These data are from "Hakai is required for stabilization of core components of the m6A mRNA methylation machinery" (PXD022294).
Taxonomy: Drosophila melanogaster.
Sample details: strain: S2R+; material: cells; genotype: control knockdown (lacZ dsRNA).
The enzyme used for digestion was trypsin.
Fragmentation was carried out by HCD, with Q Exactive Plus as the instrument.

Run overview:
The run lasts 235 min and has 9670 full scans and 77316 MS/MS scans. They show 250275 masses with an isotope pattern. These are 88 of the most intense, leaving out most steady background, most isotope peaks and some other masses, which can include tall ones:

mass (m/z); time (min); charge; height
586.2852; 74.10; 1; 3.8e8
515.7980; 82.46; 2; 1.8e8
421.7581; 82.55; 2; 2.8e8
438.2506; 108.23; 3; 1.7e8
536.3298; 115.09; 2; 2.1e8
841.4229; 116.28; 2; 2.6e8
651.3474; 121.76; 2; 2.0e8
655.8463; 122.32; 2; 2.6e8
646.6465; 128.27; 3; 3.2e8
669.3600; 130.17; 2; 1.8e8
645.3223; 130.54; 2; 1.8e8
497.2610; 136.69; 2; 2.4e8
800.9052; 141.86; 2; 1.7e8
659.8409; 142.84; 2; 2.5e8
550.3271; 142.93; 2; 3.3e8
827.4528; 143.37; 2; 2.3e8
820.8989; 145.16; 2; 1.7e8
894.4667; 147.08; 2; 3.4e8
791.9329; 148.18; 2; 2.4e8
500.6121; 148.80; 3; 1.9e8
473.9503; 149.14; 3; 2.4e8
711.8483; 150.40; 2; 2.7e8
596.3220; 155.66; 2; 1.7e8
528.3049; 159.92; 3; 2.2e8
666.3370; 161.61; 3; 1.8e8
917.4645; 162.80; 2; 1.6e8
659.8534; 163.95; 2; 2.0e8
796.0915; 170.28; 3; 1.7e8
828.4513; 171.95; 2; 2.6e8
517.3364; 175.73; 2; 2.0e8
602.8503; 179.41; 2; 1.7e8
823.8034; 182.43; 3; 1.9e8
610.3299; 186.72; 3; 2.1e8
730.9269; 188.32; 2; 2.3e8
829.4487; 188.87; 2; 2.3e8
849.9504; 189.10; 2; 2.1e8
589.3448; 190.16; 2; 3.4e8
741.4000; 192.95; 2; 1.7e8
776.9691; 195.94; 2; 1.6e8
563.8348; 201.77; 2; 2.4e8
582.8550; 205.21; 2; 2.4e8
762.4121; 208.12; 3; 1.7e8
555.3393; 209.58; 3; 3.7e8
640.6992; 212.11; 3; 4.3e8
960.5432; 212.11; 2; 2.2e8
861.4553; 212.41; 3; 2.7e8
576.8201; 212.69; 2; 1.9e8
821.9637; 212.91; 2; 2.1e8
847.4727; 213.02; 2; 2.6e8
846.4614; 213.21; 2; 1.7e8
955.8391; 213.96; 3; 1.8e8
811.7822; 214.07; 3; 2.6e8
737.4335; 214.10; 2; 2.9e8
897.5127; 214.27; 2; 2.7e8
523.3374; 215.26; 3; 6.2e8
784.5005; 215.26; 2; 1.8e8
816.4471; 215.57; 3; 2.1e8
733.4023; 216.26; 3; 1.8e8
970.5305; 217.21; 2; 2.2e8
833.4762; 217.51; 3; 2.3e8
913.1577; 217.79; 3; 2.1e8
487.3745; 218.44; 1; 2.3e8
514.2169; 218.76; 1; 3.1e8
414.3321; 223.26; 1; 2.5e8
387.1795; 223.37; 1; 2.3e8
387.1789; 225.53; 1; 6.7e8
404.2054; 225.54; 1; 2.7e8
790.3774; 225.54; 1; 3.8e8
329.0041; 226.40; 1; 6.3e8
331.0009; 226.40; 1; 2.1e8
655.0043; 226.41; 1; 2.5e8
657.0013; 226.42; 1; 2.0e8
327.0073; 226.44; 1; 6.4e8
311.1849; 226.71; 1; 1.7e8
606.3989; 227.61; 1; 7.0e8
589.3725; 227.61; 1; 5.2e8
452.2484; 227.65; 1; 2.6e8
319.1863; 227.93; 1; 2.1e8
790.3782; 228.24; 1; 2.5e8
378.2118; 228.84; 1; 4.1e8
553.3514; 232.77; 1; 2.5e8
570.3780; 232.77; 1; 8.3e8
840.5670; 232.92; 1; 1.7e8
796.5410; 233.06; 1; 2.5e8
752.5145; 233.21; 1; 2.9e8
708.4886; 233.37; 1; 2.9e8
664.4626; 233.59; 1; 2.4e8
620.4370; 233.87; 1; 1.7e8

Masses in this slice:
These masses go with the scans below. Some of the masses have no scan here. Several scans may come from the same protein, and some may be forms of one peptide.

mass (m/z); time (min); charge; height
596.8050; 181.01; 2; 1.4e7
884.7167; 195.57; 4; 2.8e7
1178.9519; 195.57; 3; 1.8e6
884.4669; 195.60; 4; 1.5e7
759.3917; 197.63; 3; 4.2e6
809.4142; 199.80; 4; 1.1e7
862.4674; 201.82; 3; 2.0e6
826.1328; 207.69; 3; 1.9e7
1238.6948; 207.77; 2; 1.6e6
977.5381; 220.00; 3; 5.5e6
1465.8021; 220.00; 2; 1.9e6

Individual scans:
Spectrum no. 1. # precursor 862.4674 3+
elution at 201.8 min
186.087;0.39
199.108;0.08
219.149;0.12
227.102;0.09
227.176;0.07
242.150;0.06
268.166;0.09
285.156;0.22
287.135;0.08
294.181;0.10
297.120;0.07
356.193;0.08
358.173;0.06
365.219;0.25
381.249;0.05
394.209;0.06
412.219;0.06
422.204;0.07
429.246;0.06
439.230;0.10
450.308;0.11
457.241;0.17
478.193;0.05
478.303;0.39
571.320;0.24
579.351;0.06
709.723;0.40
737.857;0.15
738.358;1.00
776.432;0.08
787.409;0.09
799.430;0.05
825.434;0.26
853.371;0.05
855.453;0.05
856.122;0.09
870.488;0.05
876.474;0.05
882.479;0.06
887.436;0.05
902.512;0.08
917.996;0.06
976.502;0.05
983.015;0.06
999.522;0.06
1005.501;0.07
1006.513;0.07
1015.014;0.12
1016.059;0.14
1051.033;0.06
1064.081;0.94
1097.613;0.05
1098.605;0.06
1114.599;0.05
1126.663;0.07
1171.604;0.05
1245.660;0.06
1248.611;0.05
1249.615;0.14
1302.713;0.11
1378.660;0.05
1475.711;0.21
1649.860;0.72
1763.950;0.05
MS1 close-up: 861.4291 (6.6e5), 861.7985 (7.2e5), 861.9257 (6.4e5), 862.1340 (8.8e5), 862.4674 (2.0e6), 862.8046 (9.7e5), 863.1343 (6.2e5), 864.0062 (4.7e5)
Match: GQVATPPVAIPYSPVVAHWFYKR via the M+2 peak [90%]
From: LD21067p (PAPLA1, Q9VLS7)
What each peak is: 799.430 = y5, 1302.713 = y10, 1649.860 = y13, 825.434 = y13^2, 1064.081 = y18^2, 1114.599 = y19^2, 186.087 = b2, 285.156 = b3, 356.193 = b4, 457.241 = b5, 439.230 = b5-H2O, 429.246 = a5, 856.122 = precursor-NH3^3, 268.166 = int PVA, 294.181 = int PPV, 365.219 = int PPVA, 381.249 = int PVAI, 478.303 = int PPVAI

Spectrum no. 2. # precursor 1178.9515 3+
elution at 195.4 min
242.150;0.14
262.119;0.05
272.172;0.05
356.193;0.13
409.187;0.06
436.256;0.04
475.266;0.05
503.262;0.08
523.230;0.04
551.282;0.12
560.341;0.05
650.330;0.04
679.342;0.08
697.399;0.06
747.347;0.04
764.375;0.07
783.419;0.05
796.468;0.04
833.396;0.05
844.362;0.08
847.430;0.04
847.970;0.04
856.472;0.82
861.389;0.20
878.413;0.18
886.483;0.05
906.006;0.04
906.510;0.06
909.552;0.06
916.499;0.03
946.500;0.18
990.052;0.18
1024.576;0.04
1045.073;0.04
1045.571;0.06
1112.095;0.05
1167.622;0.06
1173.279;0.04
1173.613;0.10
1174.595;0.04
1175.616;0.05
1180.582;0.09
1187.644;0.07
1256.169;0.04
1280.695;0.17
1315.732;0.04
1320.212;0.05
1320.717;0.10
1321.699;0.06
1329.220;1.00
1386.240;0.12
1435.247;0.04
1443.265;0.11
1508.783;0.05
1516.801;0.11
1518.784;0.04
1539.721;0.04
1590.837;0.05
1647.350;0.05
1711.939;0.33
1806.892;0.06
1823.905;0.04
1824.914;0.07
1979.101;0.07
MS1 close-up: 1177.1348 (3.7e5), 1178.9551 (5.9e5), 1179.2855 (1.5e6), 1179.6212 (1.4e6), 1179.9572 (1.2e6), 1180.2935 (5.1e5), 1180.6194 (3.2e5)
Match: IQNFFNNPPLQDQPAVPGELKYDIVHSGVAVK [99%]
From: LD21067p (PAPLA1, Q9VLS7)
What each peak is: 560.341 = y6, 697.399 = y7, 796.468 = y8, 909.552 = y9, 1024.576 = y10, 1187.644 = y11, 1315.732 = y12, 1711.939 = y16, 856.472 = y16^2, 906.006 = y17^2, 1979.101 = y19, 990.052 = y19^2, 1175.616 = y22^2, 1280.695 = y24^2, 1329.220 = y25^2, 1386.240 = y26^2, 1443.265 = y27^2, 1516.801 = y28^2, 1647.350 = y30^2, 242.150 = b2, 356.193 = b3, 503.262 = b4, 650.330 = b5, 764.375 = b6, 878.413 = b7, 1823.905 = b16, 1045.073 = y20-H2O^2, 1045.571 = y20-NH3^2, 1320.212 = y25-H2O^2, 1320.717 = y25-NH3^2, 747.347 = b6-NH3, 861.389 = b7-NH3, 1539.721 = b13-NH3, 1806.892 = b16-NH3, 475.266 = a4, 1173.279 = precursor-NH3^3, 262.119 = int NF, 409.187 = int NFF, 436.256 = int PPLQ, 523.230 = int NFFN, 551.282 = int PPLQD, 679.342 = int PPLQDQ, 906.510 = y17^2 isotope, 1173.613 = precursor-NH3^3 isotope, 1824.914 = b16 isotope

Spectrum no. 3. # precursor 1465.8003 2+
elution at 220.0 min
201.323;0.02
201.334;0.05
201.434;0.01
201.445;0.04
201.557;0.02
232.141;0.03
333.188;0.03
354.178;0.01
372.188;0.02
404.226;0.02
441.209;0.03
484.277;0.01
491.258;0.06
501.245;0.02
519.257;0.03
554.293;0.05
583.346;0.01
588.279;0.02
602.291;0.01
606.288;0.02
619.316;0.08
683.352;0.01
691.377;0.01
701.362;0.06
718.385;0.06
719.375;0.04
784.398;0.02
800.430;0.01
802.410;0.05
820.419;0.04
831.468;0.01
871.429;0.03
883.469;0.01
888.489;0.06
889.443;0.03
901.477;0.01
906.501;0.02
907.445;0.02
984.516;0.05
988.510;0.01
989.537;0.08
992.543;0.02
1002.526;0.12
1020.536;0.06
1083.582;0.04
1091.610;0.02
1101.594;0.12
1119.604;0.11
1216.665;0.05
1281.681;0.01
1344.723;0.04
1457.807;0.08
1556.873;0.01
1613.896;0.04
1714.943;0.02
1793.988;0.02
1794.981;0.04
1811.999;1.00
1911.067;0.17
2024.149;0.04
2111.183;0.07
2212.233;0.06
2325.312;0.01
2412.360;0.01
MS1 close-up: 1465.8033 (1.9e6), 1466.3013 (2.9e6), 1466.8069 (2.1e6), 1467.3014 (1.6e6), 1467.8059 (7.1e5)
Match: SGGGLFSLTSLVPTGVLQNITGIVQSATGR [99%]
From: LD21067p (PAPLA1, Q9VLS7)
What each peak is: 232.141 = y2, 333.188 = y3, 404.226 = y4, 491.258 = y5, 619.316 = y6, 718.385 = y7, 831.468 = y8, 888.489 = y9, 989.537 = y10, 1344.723 = y13, 1457.807 = y14, 1556.873 = y15, 1613.896 = y16, 1811.999 = y18, 906.501 = y18^2, 1911.067 = y19, 2024.149 = y20, 2111.183 = y21, 2212.233 = y22, 2325.312 = y23, 2412.360 = y24, 372.188 = b5, 519.257 = b6, 606.288 = b7, 719.375 = b8, 820.419 = b9, 907.445 = b10, 1020.536 = b11, 1119.604 = b12, 1216.665 = b13, 1714.943 = b18, 602.291 = y6-NH3, 1793.988 = y18-H2O, 1794.981 = y18-NH3, 354.178 = b5-H2O, 501.245 = b6-H2O, 588.279 = b7-H2O, 701.362 = b8-H2O, 802.410 = b9-H2O, 889.443 = b10-H2O, 1002.526 = b11-H2O, 1101.594 = b12-H2O, 691.377 = a8, 992.543 = a11, 1091.610 = a12

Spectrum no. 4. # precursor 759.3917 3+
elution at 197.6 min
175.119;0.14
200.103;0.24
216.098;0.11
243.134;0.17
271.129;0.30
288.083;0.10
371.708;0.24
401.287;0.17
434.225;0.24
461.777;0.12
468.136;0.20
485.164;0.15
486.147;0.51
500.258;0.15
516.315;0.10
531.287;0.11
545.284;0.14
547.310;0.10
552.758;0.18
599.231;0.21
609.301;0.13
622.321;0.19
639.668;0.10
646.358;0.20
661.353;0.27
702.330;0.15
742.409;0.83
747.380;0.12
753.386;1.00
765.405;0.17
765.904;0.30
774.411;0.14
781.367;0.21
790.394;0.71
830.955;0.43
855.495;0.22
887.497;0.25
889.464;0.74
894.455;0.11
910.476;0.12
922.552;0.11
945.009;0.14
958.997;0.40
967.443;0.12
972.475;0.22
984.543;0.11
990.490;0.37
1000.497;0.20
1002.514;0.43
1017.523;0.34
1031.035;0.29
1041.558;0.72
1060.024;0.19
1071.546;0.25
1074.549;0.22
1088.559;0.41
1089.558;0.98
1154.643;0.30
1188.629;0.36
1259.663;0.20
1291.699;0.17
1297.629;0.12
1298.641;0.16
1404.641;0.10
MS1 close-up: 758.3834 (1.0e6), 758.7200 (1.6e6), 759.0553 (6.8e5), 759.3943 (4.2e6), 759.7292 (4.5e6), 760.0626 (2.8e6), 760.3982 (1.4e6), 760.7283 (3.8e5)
Match: QSGDDLLQQHLGELPEDILR [99%]
From: LD21067p (PAPLA1, Q9VLS7)
What each peak is: 175.119 = y1, 401.287 = y3, 516.315 = y4, 742.409 = y6, 371.708 = y6^2, 855.495 = y7, 984.543 = y8, 1041.558 = y9, 1154.643 = y10, 1291.699 = y11, 646.358 = y11^2, 774.411 = y13^2, 830.955 = y14^2, 887.497 = y15^2, 945.009 = y16^2, 1031.035 = y18^2, 1074.549 = y19^2, 216.098 = b2, 765.405 = y13-H2O^2, 765.904 = y13-NH3^2, 485.164 = b5-H2O, 486.147 = b5-NH3, 599.231 = b6-NH3, 967.443 = b9-H2O, 552.758 = b10-H2O^2, 609.301 = b11-H2O^2, 1404.641 = b13-NH3, 702.330 = b13-H2O^2, 753.386 = precursor-H2O^3, 243.134 = int EL, 288.083 = int GDD
Looks chimeric with: EELLHPVGDVVAQVENLGTEK (3+, m/z 759.40): 434.225 = y4, 547.310 = y5, 622.321 = b5, 661.353 = y6, 790.394 = y7, 889.464 = y8, 990.490 = b9, 1017.523 = y9, 1088.559 = y10, 1089.558 = b10, 1188.629 = b11, 1259.663 = b12

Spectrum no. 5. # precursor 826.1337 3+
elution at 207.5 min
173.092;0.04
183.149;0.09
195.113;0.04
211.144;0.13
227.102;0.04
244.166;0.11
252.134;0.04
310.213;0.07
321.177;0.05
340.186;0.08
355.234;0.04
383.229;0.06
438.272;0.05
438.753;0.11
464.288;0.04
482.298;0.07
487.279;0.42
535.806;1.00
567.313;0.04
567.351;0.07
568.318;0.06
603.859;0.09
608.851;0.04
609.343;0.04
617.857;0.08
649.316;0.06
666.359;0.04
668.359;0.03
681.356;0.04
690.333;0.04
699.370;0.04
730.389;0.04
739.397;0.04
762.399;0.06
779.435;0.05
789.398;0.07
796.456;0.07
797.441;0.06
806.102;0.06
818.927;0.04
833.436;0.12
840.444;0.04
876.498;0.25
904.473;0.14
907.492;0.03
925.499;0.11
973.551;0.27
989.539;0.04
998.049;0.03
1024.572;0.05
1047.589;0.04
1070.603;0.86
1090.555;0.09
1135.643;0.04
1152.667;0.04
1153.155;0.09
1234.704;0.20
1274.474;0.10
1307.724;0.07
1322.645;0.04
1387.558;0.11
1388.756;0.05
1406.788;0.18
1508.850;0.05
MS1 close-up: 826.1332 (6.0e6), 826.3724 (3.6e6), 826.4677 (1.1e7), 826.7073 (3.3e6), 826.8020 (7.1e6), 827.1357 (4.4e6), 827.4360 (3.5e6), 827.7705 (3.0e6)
Match: ATPLVQETKPELVPPPIGFFAPK [99%]
From: LD21067p (PAPLA1, Q9VLS7)
What each peak is: 244.166 = y2, 609.343 = y5, 666.359 = y6, 876.498 = y8, 438.753 = y8^2, 973.551 = y9, 487.279 = y9^2, 1070.603 = y10, 535.806 = y10^2, 1508.850 = y14, 998.049 = y18^2, 1047.589 = y19^2, 173.092 = b2, 383.229 = b4, 482.298 = b5, 739.397 = b7, 840.444 = b8, 1307.724 = b12, 1406.788 = b13, 989.539 = y18-NH3^2, 252.134 = b3-H2O, 464.288 = b5-H2O, 355.234 = a4, 183.149 = int PL-CO, 195.113 = int PP, 211.144 = int PL, 227.102 = int PE, 310.213 = int PLV, 340.186 = int PEL, 438.272 = int PLVQ, 567.313 = int PLVQE, 668.359 = int PLVQET

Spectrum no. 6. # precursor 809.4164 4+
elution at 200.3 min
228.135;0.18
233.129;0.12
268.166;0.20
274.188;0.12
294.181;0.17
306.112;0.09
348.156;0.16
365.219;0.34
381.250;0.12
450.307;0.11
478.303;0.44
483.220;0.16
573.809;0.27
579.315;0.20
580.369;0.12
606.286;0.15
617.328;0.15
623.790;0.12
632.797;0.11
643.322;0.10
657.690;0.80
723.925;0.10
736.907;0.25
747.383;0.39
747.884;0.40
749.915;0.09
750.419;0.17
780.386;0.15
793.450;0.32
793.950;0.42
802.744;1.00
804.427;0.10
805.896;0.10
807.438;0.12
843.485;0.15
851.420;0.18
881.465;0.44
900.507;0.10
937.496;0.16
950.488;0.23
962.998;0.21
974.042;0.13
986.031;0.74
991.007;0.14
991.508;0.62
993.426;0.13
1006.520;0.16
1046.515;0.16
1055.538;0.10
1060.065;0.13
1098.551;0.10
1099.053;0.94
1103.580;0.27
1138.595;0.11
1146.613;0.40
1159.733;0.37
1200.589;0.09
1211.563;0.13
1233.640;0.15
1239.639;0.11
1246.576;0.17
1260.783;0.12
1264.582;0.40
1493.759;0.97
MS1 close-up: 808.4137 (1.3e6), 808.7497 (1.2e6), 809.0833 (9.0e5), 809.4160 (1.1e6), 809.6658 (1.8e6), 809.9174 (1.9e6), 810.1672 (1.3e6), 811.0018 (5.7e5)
Match: M(ox)ASASSEKGQVATPPVAIPYSPVVAHWFYK [90%]
From: LD21067p (PAPLA1, Q9VLS7)
What each peak is: 643.322 = y4, 780.386 = y5, 851.420 = y6, 950.488 = y7, 1146.613 = y9, 573.809 = y9^2, 1233.640 = y10, 617.328 = y10^2, 1493.759 = y12, 747.383 = y12^2, 937.496 = y16^2, 986.031 = y17^2, 657.690 = y17^3, 306.112 = b3, 993.426 = b10, 1264.582 = b13, 632.797 = b13^2, 1200.589 = b13-CH4SO, 1246.576 = b13-H2O, 623.790 = b13-H2O^2, 805.896 = b17-H2O^2, 268.166 = int PVA, 294.181 = int PPV, 348.156 = int PYS, 365.219 = int PPVA, 381.250 = int PVAI, 478.303 = int PPVAI, 747.884 = y12^2 isotope

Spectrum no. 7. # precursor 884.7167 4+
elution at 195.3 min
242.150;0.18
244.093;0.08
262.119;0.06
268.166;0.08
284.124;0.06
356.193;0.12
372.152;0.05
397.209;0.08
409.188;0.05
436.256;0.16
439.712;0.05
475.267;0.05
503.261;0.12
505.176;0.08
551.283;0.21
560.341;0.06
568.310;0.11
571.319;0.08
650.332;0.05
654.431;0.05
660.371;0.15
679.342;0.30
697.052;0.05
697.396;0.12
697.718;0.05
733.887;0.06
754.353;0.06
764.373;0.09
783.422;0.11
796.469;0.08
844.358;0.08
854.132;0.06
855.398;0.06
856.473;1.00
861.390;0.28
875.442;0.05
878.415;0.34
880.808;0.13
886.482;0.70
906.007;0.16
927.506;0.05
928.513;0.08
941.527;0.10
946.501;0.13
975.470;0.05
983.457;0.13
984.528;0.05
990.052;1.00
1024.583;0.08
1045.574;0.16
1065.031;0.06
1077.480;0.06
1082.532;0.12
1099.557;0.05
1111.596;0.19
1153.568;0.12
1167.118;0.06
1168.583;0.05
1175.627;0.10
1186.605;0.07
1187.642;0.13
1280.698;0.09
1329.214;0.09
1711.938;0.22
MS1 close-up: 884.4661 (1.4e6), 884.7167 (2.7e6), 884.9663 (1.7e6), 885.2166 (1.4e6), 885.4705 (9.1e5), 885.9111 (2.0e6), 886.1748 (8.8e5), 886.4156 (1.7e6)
Match: IQNFFNNPPLQDQPAVPGELKYDIVHSGVAVK via the M+1 peak [99%]
From: LD21067p (PAPLA1, Q9VLS7)
What each peak is: 560.341 = y6, 697.396 = y7, 796.469 = y8, 1024.583 = y10, 1187.642 = y11, 1711.938 = y16, 856.473 = y16^2, 571.319 = y16^3, 906.007 = y17^2, 941.527 = y18^2, 990.052 = y19^2, 660.371 = y19^3, 1111.596 = y21^2, 1175.627 = y22^2, 1280.698 = y24^2, 854.132 = y24^3, 1329.214 = y25^2, 886.482 = y25^3, 242.150 = b2, 356.193 = b3, 503.261 = b4, 650.332 = b5, 764.373 = b6, 878.415 = b7, 975.470 = b8, 1045.574 = y20-NH3^2, 1167.118 = y22-NH3^2, 861.390 = b7-NH3, 1168.583 = b10-NH3, 475.267 = a4, 244.093 = int QD, 262.119 = int NF, 268.166 = int PAV, 284.124 = int PGE, 372.152 = int QDQ, 397.209 = int PGEL, 409.188 = int NFF, 436.256 = int PPLQ, 551.283 = int PPLQD, 679.342 = int PPLQDQ

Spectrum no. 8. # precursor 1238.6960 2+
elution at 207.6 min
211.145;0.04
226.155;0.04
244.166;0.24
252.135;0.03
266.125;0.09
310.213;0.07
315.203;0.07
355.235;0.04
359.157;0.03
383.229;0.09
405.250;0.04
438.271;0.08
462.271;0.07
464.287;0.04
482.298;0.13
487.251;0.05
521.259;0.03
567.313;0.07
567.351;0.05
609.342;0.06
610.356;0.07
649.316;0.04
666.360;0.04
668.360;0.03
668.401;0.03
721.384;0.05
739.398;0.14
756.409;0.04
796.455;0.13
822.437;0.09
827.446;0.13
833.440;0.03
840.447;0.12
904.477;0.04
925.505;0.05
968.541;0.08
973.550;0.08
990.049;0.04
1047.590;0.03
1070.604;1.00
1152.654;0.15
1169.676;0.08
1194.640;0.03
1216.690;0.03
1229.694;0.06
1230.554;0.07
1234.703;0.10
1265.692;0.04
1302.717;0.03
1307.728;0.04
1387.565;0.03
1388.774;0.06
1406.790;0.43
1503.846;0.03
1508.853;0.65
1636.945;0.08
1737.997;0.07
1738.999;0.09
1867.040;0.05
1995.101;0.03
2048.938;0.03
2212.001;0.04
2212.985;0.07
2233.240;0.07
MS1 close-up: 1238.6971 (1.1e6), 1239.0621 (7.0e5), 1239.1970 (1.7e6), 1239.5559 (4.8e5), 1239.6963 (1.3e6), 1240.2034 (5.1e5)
Same neutral mass as scan 5, at another charge and at about the same time. The peaks in common include scan 5's b13, y2, y5, y6, y9, y10, y14 and y19^2.
Match: ATPLVQETKPELVPPPIGFFAPK [99%]
From: LD21067p (PAPLA1, Q9VLS7)
What each peak is: 244.166 = y2, 315.203 = y3, 462.271 = y4, 609.342 = y5, 666.360 = y6, 973.550 = y9, 1070.604 = y10, 1169.676 = y11, 1508.853 = y14, 1636.945 = y15, 1737.997 = y16, 1867.040 = y17, 1995.101 = y18, 1047.590 = y19^2, 1152.654 = y21^2, 383.229 = b4, 482.298 = b5, 610.356 = b6, 739.398 = b7, 840.447 = b8, 968.541 = b9, 1194.640 = b11, 1307.728 = b12, 1406.790 = b13, 1503.846 = b14, 2233.240 = b21, 226.155 = y2-H2O, 925.505 = y17-NH3^2, 252.135 = b3-H2O, 464.287 = b5-H2O, 721.384 = b7-H2O, 822.437 = b8-H2O, 1388.774 = b13-H2O, 355.235 = a4, 1229.694 = precursor-H2O^2, 211.145 = int PL, 310.213 = int PLV, 359.157 = int QET, 405.250 = int PPPI, 438.271 = int PLVQ, 487.251 = int QETK, 567.313 = int PLVQE, 668.360 = int PLVQET, 1738.999 = y16 isotope

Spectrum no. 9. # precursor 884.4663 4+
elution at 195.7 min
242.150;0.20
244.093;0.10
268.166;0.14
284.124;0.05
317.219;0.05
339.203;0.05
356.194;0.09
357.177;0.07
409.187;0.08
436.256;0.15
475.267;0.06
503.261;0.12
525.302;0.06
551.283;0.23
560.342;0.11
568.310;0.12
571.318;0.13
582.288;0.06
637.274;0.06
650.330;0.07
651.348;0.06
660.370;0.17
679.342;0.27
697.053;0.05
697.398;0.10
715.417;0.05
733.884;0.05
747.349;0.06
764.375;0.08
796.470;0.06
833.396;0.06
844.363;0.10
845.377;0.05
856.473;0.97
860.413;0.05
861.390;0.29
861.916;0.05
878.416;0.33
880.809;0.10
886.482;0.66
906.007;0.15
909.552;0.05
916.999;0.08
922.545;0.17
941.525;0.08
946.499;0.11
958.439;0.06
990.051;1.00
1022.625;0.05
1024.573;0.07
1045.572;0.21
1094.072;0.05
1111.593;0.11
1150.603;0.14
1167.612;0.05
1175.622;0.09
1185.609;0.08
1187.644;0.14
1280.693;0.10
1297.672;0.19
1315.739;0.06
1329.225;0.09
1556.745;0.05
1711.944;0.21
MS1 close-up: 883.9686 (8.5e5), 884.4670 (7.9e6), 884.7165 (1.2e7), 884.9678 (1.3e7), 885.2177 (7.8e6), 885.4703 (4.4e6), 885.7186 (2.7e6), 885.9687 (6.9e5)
Same neutral mass as scan 2, at another charge and at about the same time. The peaks in common include scan 2's y12, y16, y16^2, y17^2, y19^2, y22^2, y24^2 and y25^2.
Match: IQNFFNNPPLQDQPAVPGELKYDIVHSGVAVK [99%]
From: LD21067p (PAPLA1, Q9VLS7)
What each peak is: 317.219 = y3, 560.342 = y6, 697.398 = y7, 796.470 = y8, 909.552 = y9, 1024.573 = y10, 1187.644 = y11, 1315.739 = y12, 1711.944 = y16, 856.473 = y16^2, 571.318 = y16^3, 906.007 = y17^2, 941.525 = y18^2, 990.051 = y19^2, 660.370 = y19^3, 1111.593 = y21^2, 1175.622 = y22^2, 1280.693 = y24^2, 1329.225 = y25^2, 886.482 = y25^3, 242.150 = b2, 356.194 = b3, 503.261 = b4, 650.330 = b5, 764.375 = b6, 878.416 = b7, 1185.609 = b10, 1556.745 = b13, 1045.572 = y20-NH3^2, 747.349 = b6-NH3, 860.413 = b7-H2O, 861.390 = b7-NH3, 958.439 = b8-NH3, 475.267 = a4, 244.093 = int QD, 268.166 = int PAV, 284.124 = int PGE, 339.203 = int PLQ, 357.177 = int LQD, 409.187 = int NFF, 436.256 = int PPLQ, 525.302 = int PGELK, 551.283 = int PPLQD, 582.288 = int PLQDQ, 679.342 = int PPLQDQ

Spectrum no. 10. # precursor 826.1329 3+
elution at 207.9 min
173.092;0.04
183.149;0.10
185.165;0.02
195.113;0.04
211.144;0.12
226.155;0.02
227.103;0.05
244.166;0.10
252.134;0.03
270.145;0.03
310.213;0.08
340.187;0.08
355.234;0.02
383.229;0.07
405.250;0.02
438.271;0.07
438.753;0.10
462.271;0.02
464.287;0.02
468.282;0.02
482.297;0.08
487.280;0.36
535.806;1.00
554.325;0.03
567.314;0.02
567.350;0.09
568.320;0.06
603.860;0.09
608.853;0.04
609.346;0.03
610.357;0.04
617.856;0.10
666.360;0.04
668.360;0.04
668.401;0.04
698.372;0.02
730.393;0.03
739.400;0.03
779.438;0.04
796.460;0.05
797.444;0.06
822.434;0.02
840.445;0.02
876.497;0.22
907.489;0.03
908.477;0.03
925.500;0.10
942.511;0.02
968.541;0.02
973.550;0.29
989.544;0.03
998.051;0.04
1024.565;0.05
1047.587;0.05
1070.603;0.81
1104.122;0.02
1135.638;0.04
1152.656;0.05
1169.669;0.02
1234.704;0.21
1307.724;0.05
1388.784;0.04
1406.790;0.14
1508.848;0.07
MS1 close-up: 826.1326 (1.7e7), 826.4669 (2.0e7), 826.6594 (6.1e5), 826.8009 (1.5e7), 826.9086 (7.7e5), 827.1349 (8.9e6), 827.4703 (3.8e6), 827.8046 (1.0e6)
Same neutral mass as scan 8, at another charge and at about the same time. Shared peaks include scan 8's y5, y6, y9, y10, y11, y14, y19^2 and y21^2.
Match: ATPLVQETKPELVPPPIGFFAPK [99%]
From: LD21067p (PAPLA1, Q9VLS7)
What each peak is: 244.166 = y2, 462.271 = y4, 609.346 = y5, 666.360 = y6, 779.438 = y7, 876.497 = y8, 438.753 = y8^2, 973.550 = y9, 487.280 = y9^2, 1070.603 = y10, 535.806 = y10^2, 1169.669 = y11, 1508.848 = y14, 998.051 = y18^2, 1047.587 = y19^2, 1104.122 = y20^2, 1152.656 = y21^2, 173.092 = b2, 270.145 = b3, 383.229 = b4, 482.297 = b5, 610.357 = b6, 739.400 = b7, 840.445 = b8, 968.541 = b9, 1307.724 = b12, 1406.790 = b13, 226.155 = y2-H2O, 925.500 = y17-NH3^2, 989.544 = y18-NH3^2, 252.134 = b3-H2O, 464.287 = b5-H2O, 822.434 = b8-H2O, 1388.784 = b13-H2O, 355.234 = a4, 183.149 = int PL-CO, 195.113 = int PP, 211.144 = int PL, 227.103 = int PE, 310.213 = int PLV, 340.187 = int PEL, 405.250 = int PPPI, 438.271 = int PLVQ, 468.282 = int KPEL, 567.314 = int PLVQE, 668.360 = int PLVQET

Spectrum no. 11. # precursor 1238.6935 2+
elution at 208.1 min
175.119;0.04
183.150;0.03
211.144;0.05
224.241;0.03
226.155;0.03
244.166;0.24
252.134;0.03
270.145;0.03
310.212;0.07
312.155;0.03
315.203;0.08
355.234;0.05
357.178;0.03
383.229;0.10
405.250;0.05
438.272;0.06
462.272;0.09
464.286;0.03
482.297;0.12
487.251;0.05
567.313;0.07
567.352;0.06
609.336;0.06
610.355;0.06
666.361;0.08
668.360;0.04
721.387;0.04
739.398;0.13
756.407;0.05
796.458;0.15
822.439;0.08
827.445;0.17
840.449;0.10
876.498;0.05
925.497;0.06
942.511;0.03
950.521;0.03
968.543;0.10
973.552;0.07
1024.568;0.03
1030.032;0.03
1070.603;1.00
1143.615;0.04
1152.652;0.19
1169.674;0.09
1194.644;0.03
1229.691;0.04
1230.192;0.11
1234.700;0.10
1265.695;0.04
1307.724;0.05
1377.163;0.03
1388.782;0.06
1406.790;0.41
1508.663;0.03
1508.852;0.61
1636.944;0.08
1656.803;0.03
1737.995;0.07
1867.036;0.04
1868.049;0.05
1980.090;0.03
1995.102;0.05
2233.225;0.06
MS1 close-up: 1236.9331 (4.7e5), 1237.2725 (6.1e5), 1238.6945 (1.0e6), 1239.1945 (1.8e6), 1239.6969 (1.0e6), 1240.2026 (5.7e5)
The same neutral mass as scan 10, at another charge and at about the same time. The peaks in common include that scan's y5, y6, y8, y9, y10, y11, y14 and y21^2.
Match: ATPLVQETKPELVPPPIGFFAPK [99%]
From: LD21067p (PAPLA1, Q9VLS7)
What each peak is: 244.166 = y2, 315.203 = y3, 462.272 = y4, 609.336 = y5, 666.361 = y6, 876.498 = y8, 973.552 = y9, 1070.603 = y10, 1169.674 = y11, 1508.852 = y14, 1636.944 = y15, 1737.995 = y16, 1867.036 = y17, 1995.102 = y18, 1152.652 = y21^2, 270.145 = b3, 383.229 = b4, 482.297 = b5, 610.355 = b6, 739.398 = b7, 840.449 = b8, 968.543 = b9, 1194.644 = b11, 1307.724 = b12, 1406.790 = b13, 1868.049 = b18, 2233.225 = b21, 226.155 = y2-H2O, 252.134 = b3-H2O, 464.286 = b5-H2O, 721.387 = b7-H2O, 822.439 = b8-H2O, 1388.782 = b13-H2O, 355.234 = a4, 1229.691 = precursor-H2O^2, 1230.192 = precursor-NH3^2, 183.150 = int PL-CO, 211.144 = int PL, 310.212 = int PLV, 357.178 = int VQE, 405.250 = int PPPI, 438.272 = int PLVQ, 487.251 = int QETK, 567.313 = int PLVQE, 668.360 = int PLVQET

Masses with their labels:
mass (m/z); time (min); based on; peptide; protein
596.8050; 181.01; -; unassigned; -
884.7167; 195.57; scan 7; IQNFFNNPPLQDQPAVPGELKYDIVHSGVAVK via the M+1 peak; PAPLA1
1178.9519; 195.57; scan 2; IQNFFNNPPLQDQPAVPGELKYDIVHSGVAVK; PAPLA1
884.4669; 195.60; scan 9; IQNFFNNPPLQDQPAVPGELKYDIVHSGVAVK; PAPLA1
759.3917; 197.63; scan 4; QSGDDLLQQHLGELPEDILR; PAPLA1
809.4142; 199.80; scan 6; M(ox)ASASSEKGQVATPPVAIPYSPVVAHWFYK; PAPLA1
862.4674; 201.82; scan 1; GQVATPPVAIPYSPVVAHWFYKR via the M+2 peak; PAPLA1
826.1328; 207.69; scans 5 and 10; ATPLVQETKPELVPPPIGFFAPK; PAPLA1
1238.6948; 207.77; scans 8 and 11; ATPLVQETKPELVPPPIGFFAPK; PAPLA1
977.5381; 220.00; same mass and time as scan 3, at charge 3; SGGGLFSLTSLVPTGVLQNITGIVQSATGR; PAPLA1
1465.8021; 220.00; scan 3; SGGGLFSLTSLVPTGVLQNITGIVQSATGR; PAPLA1

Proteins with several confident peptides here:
- Scans 1, 2, 3, 4, 5, 6, 7, 8, 9, 10 and 11: 6 peptides of LD21067p (PAPLA1, Q9VLS7). These scans cover residues 314-343, 1083-1105, 1263-1294, 1331-1350 and 1354-1384 of its 2016 residues.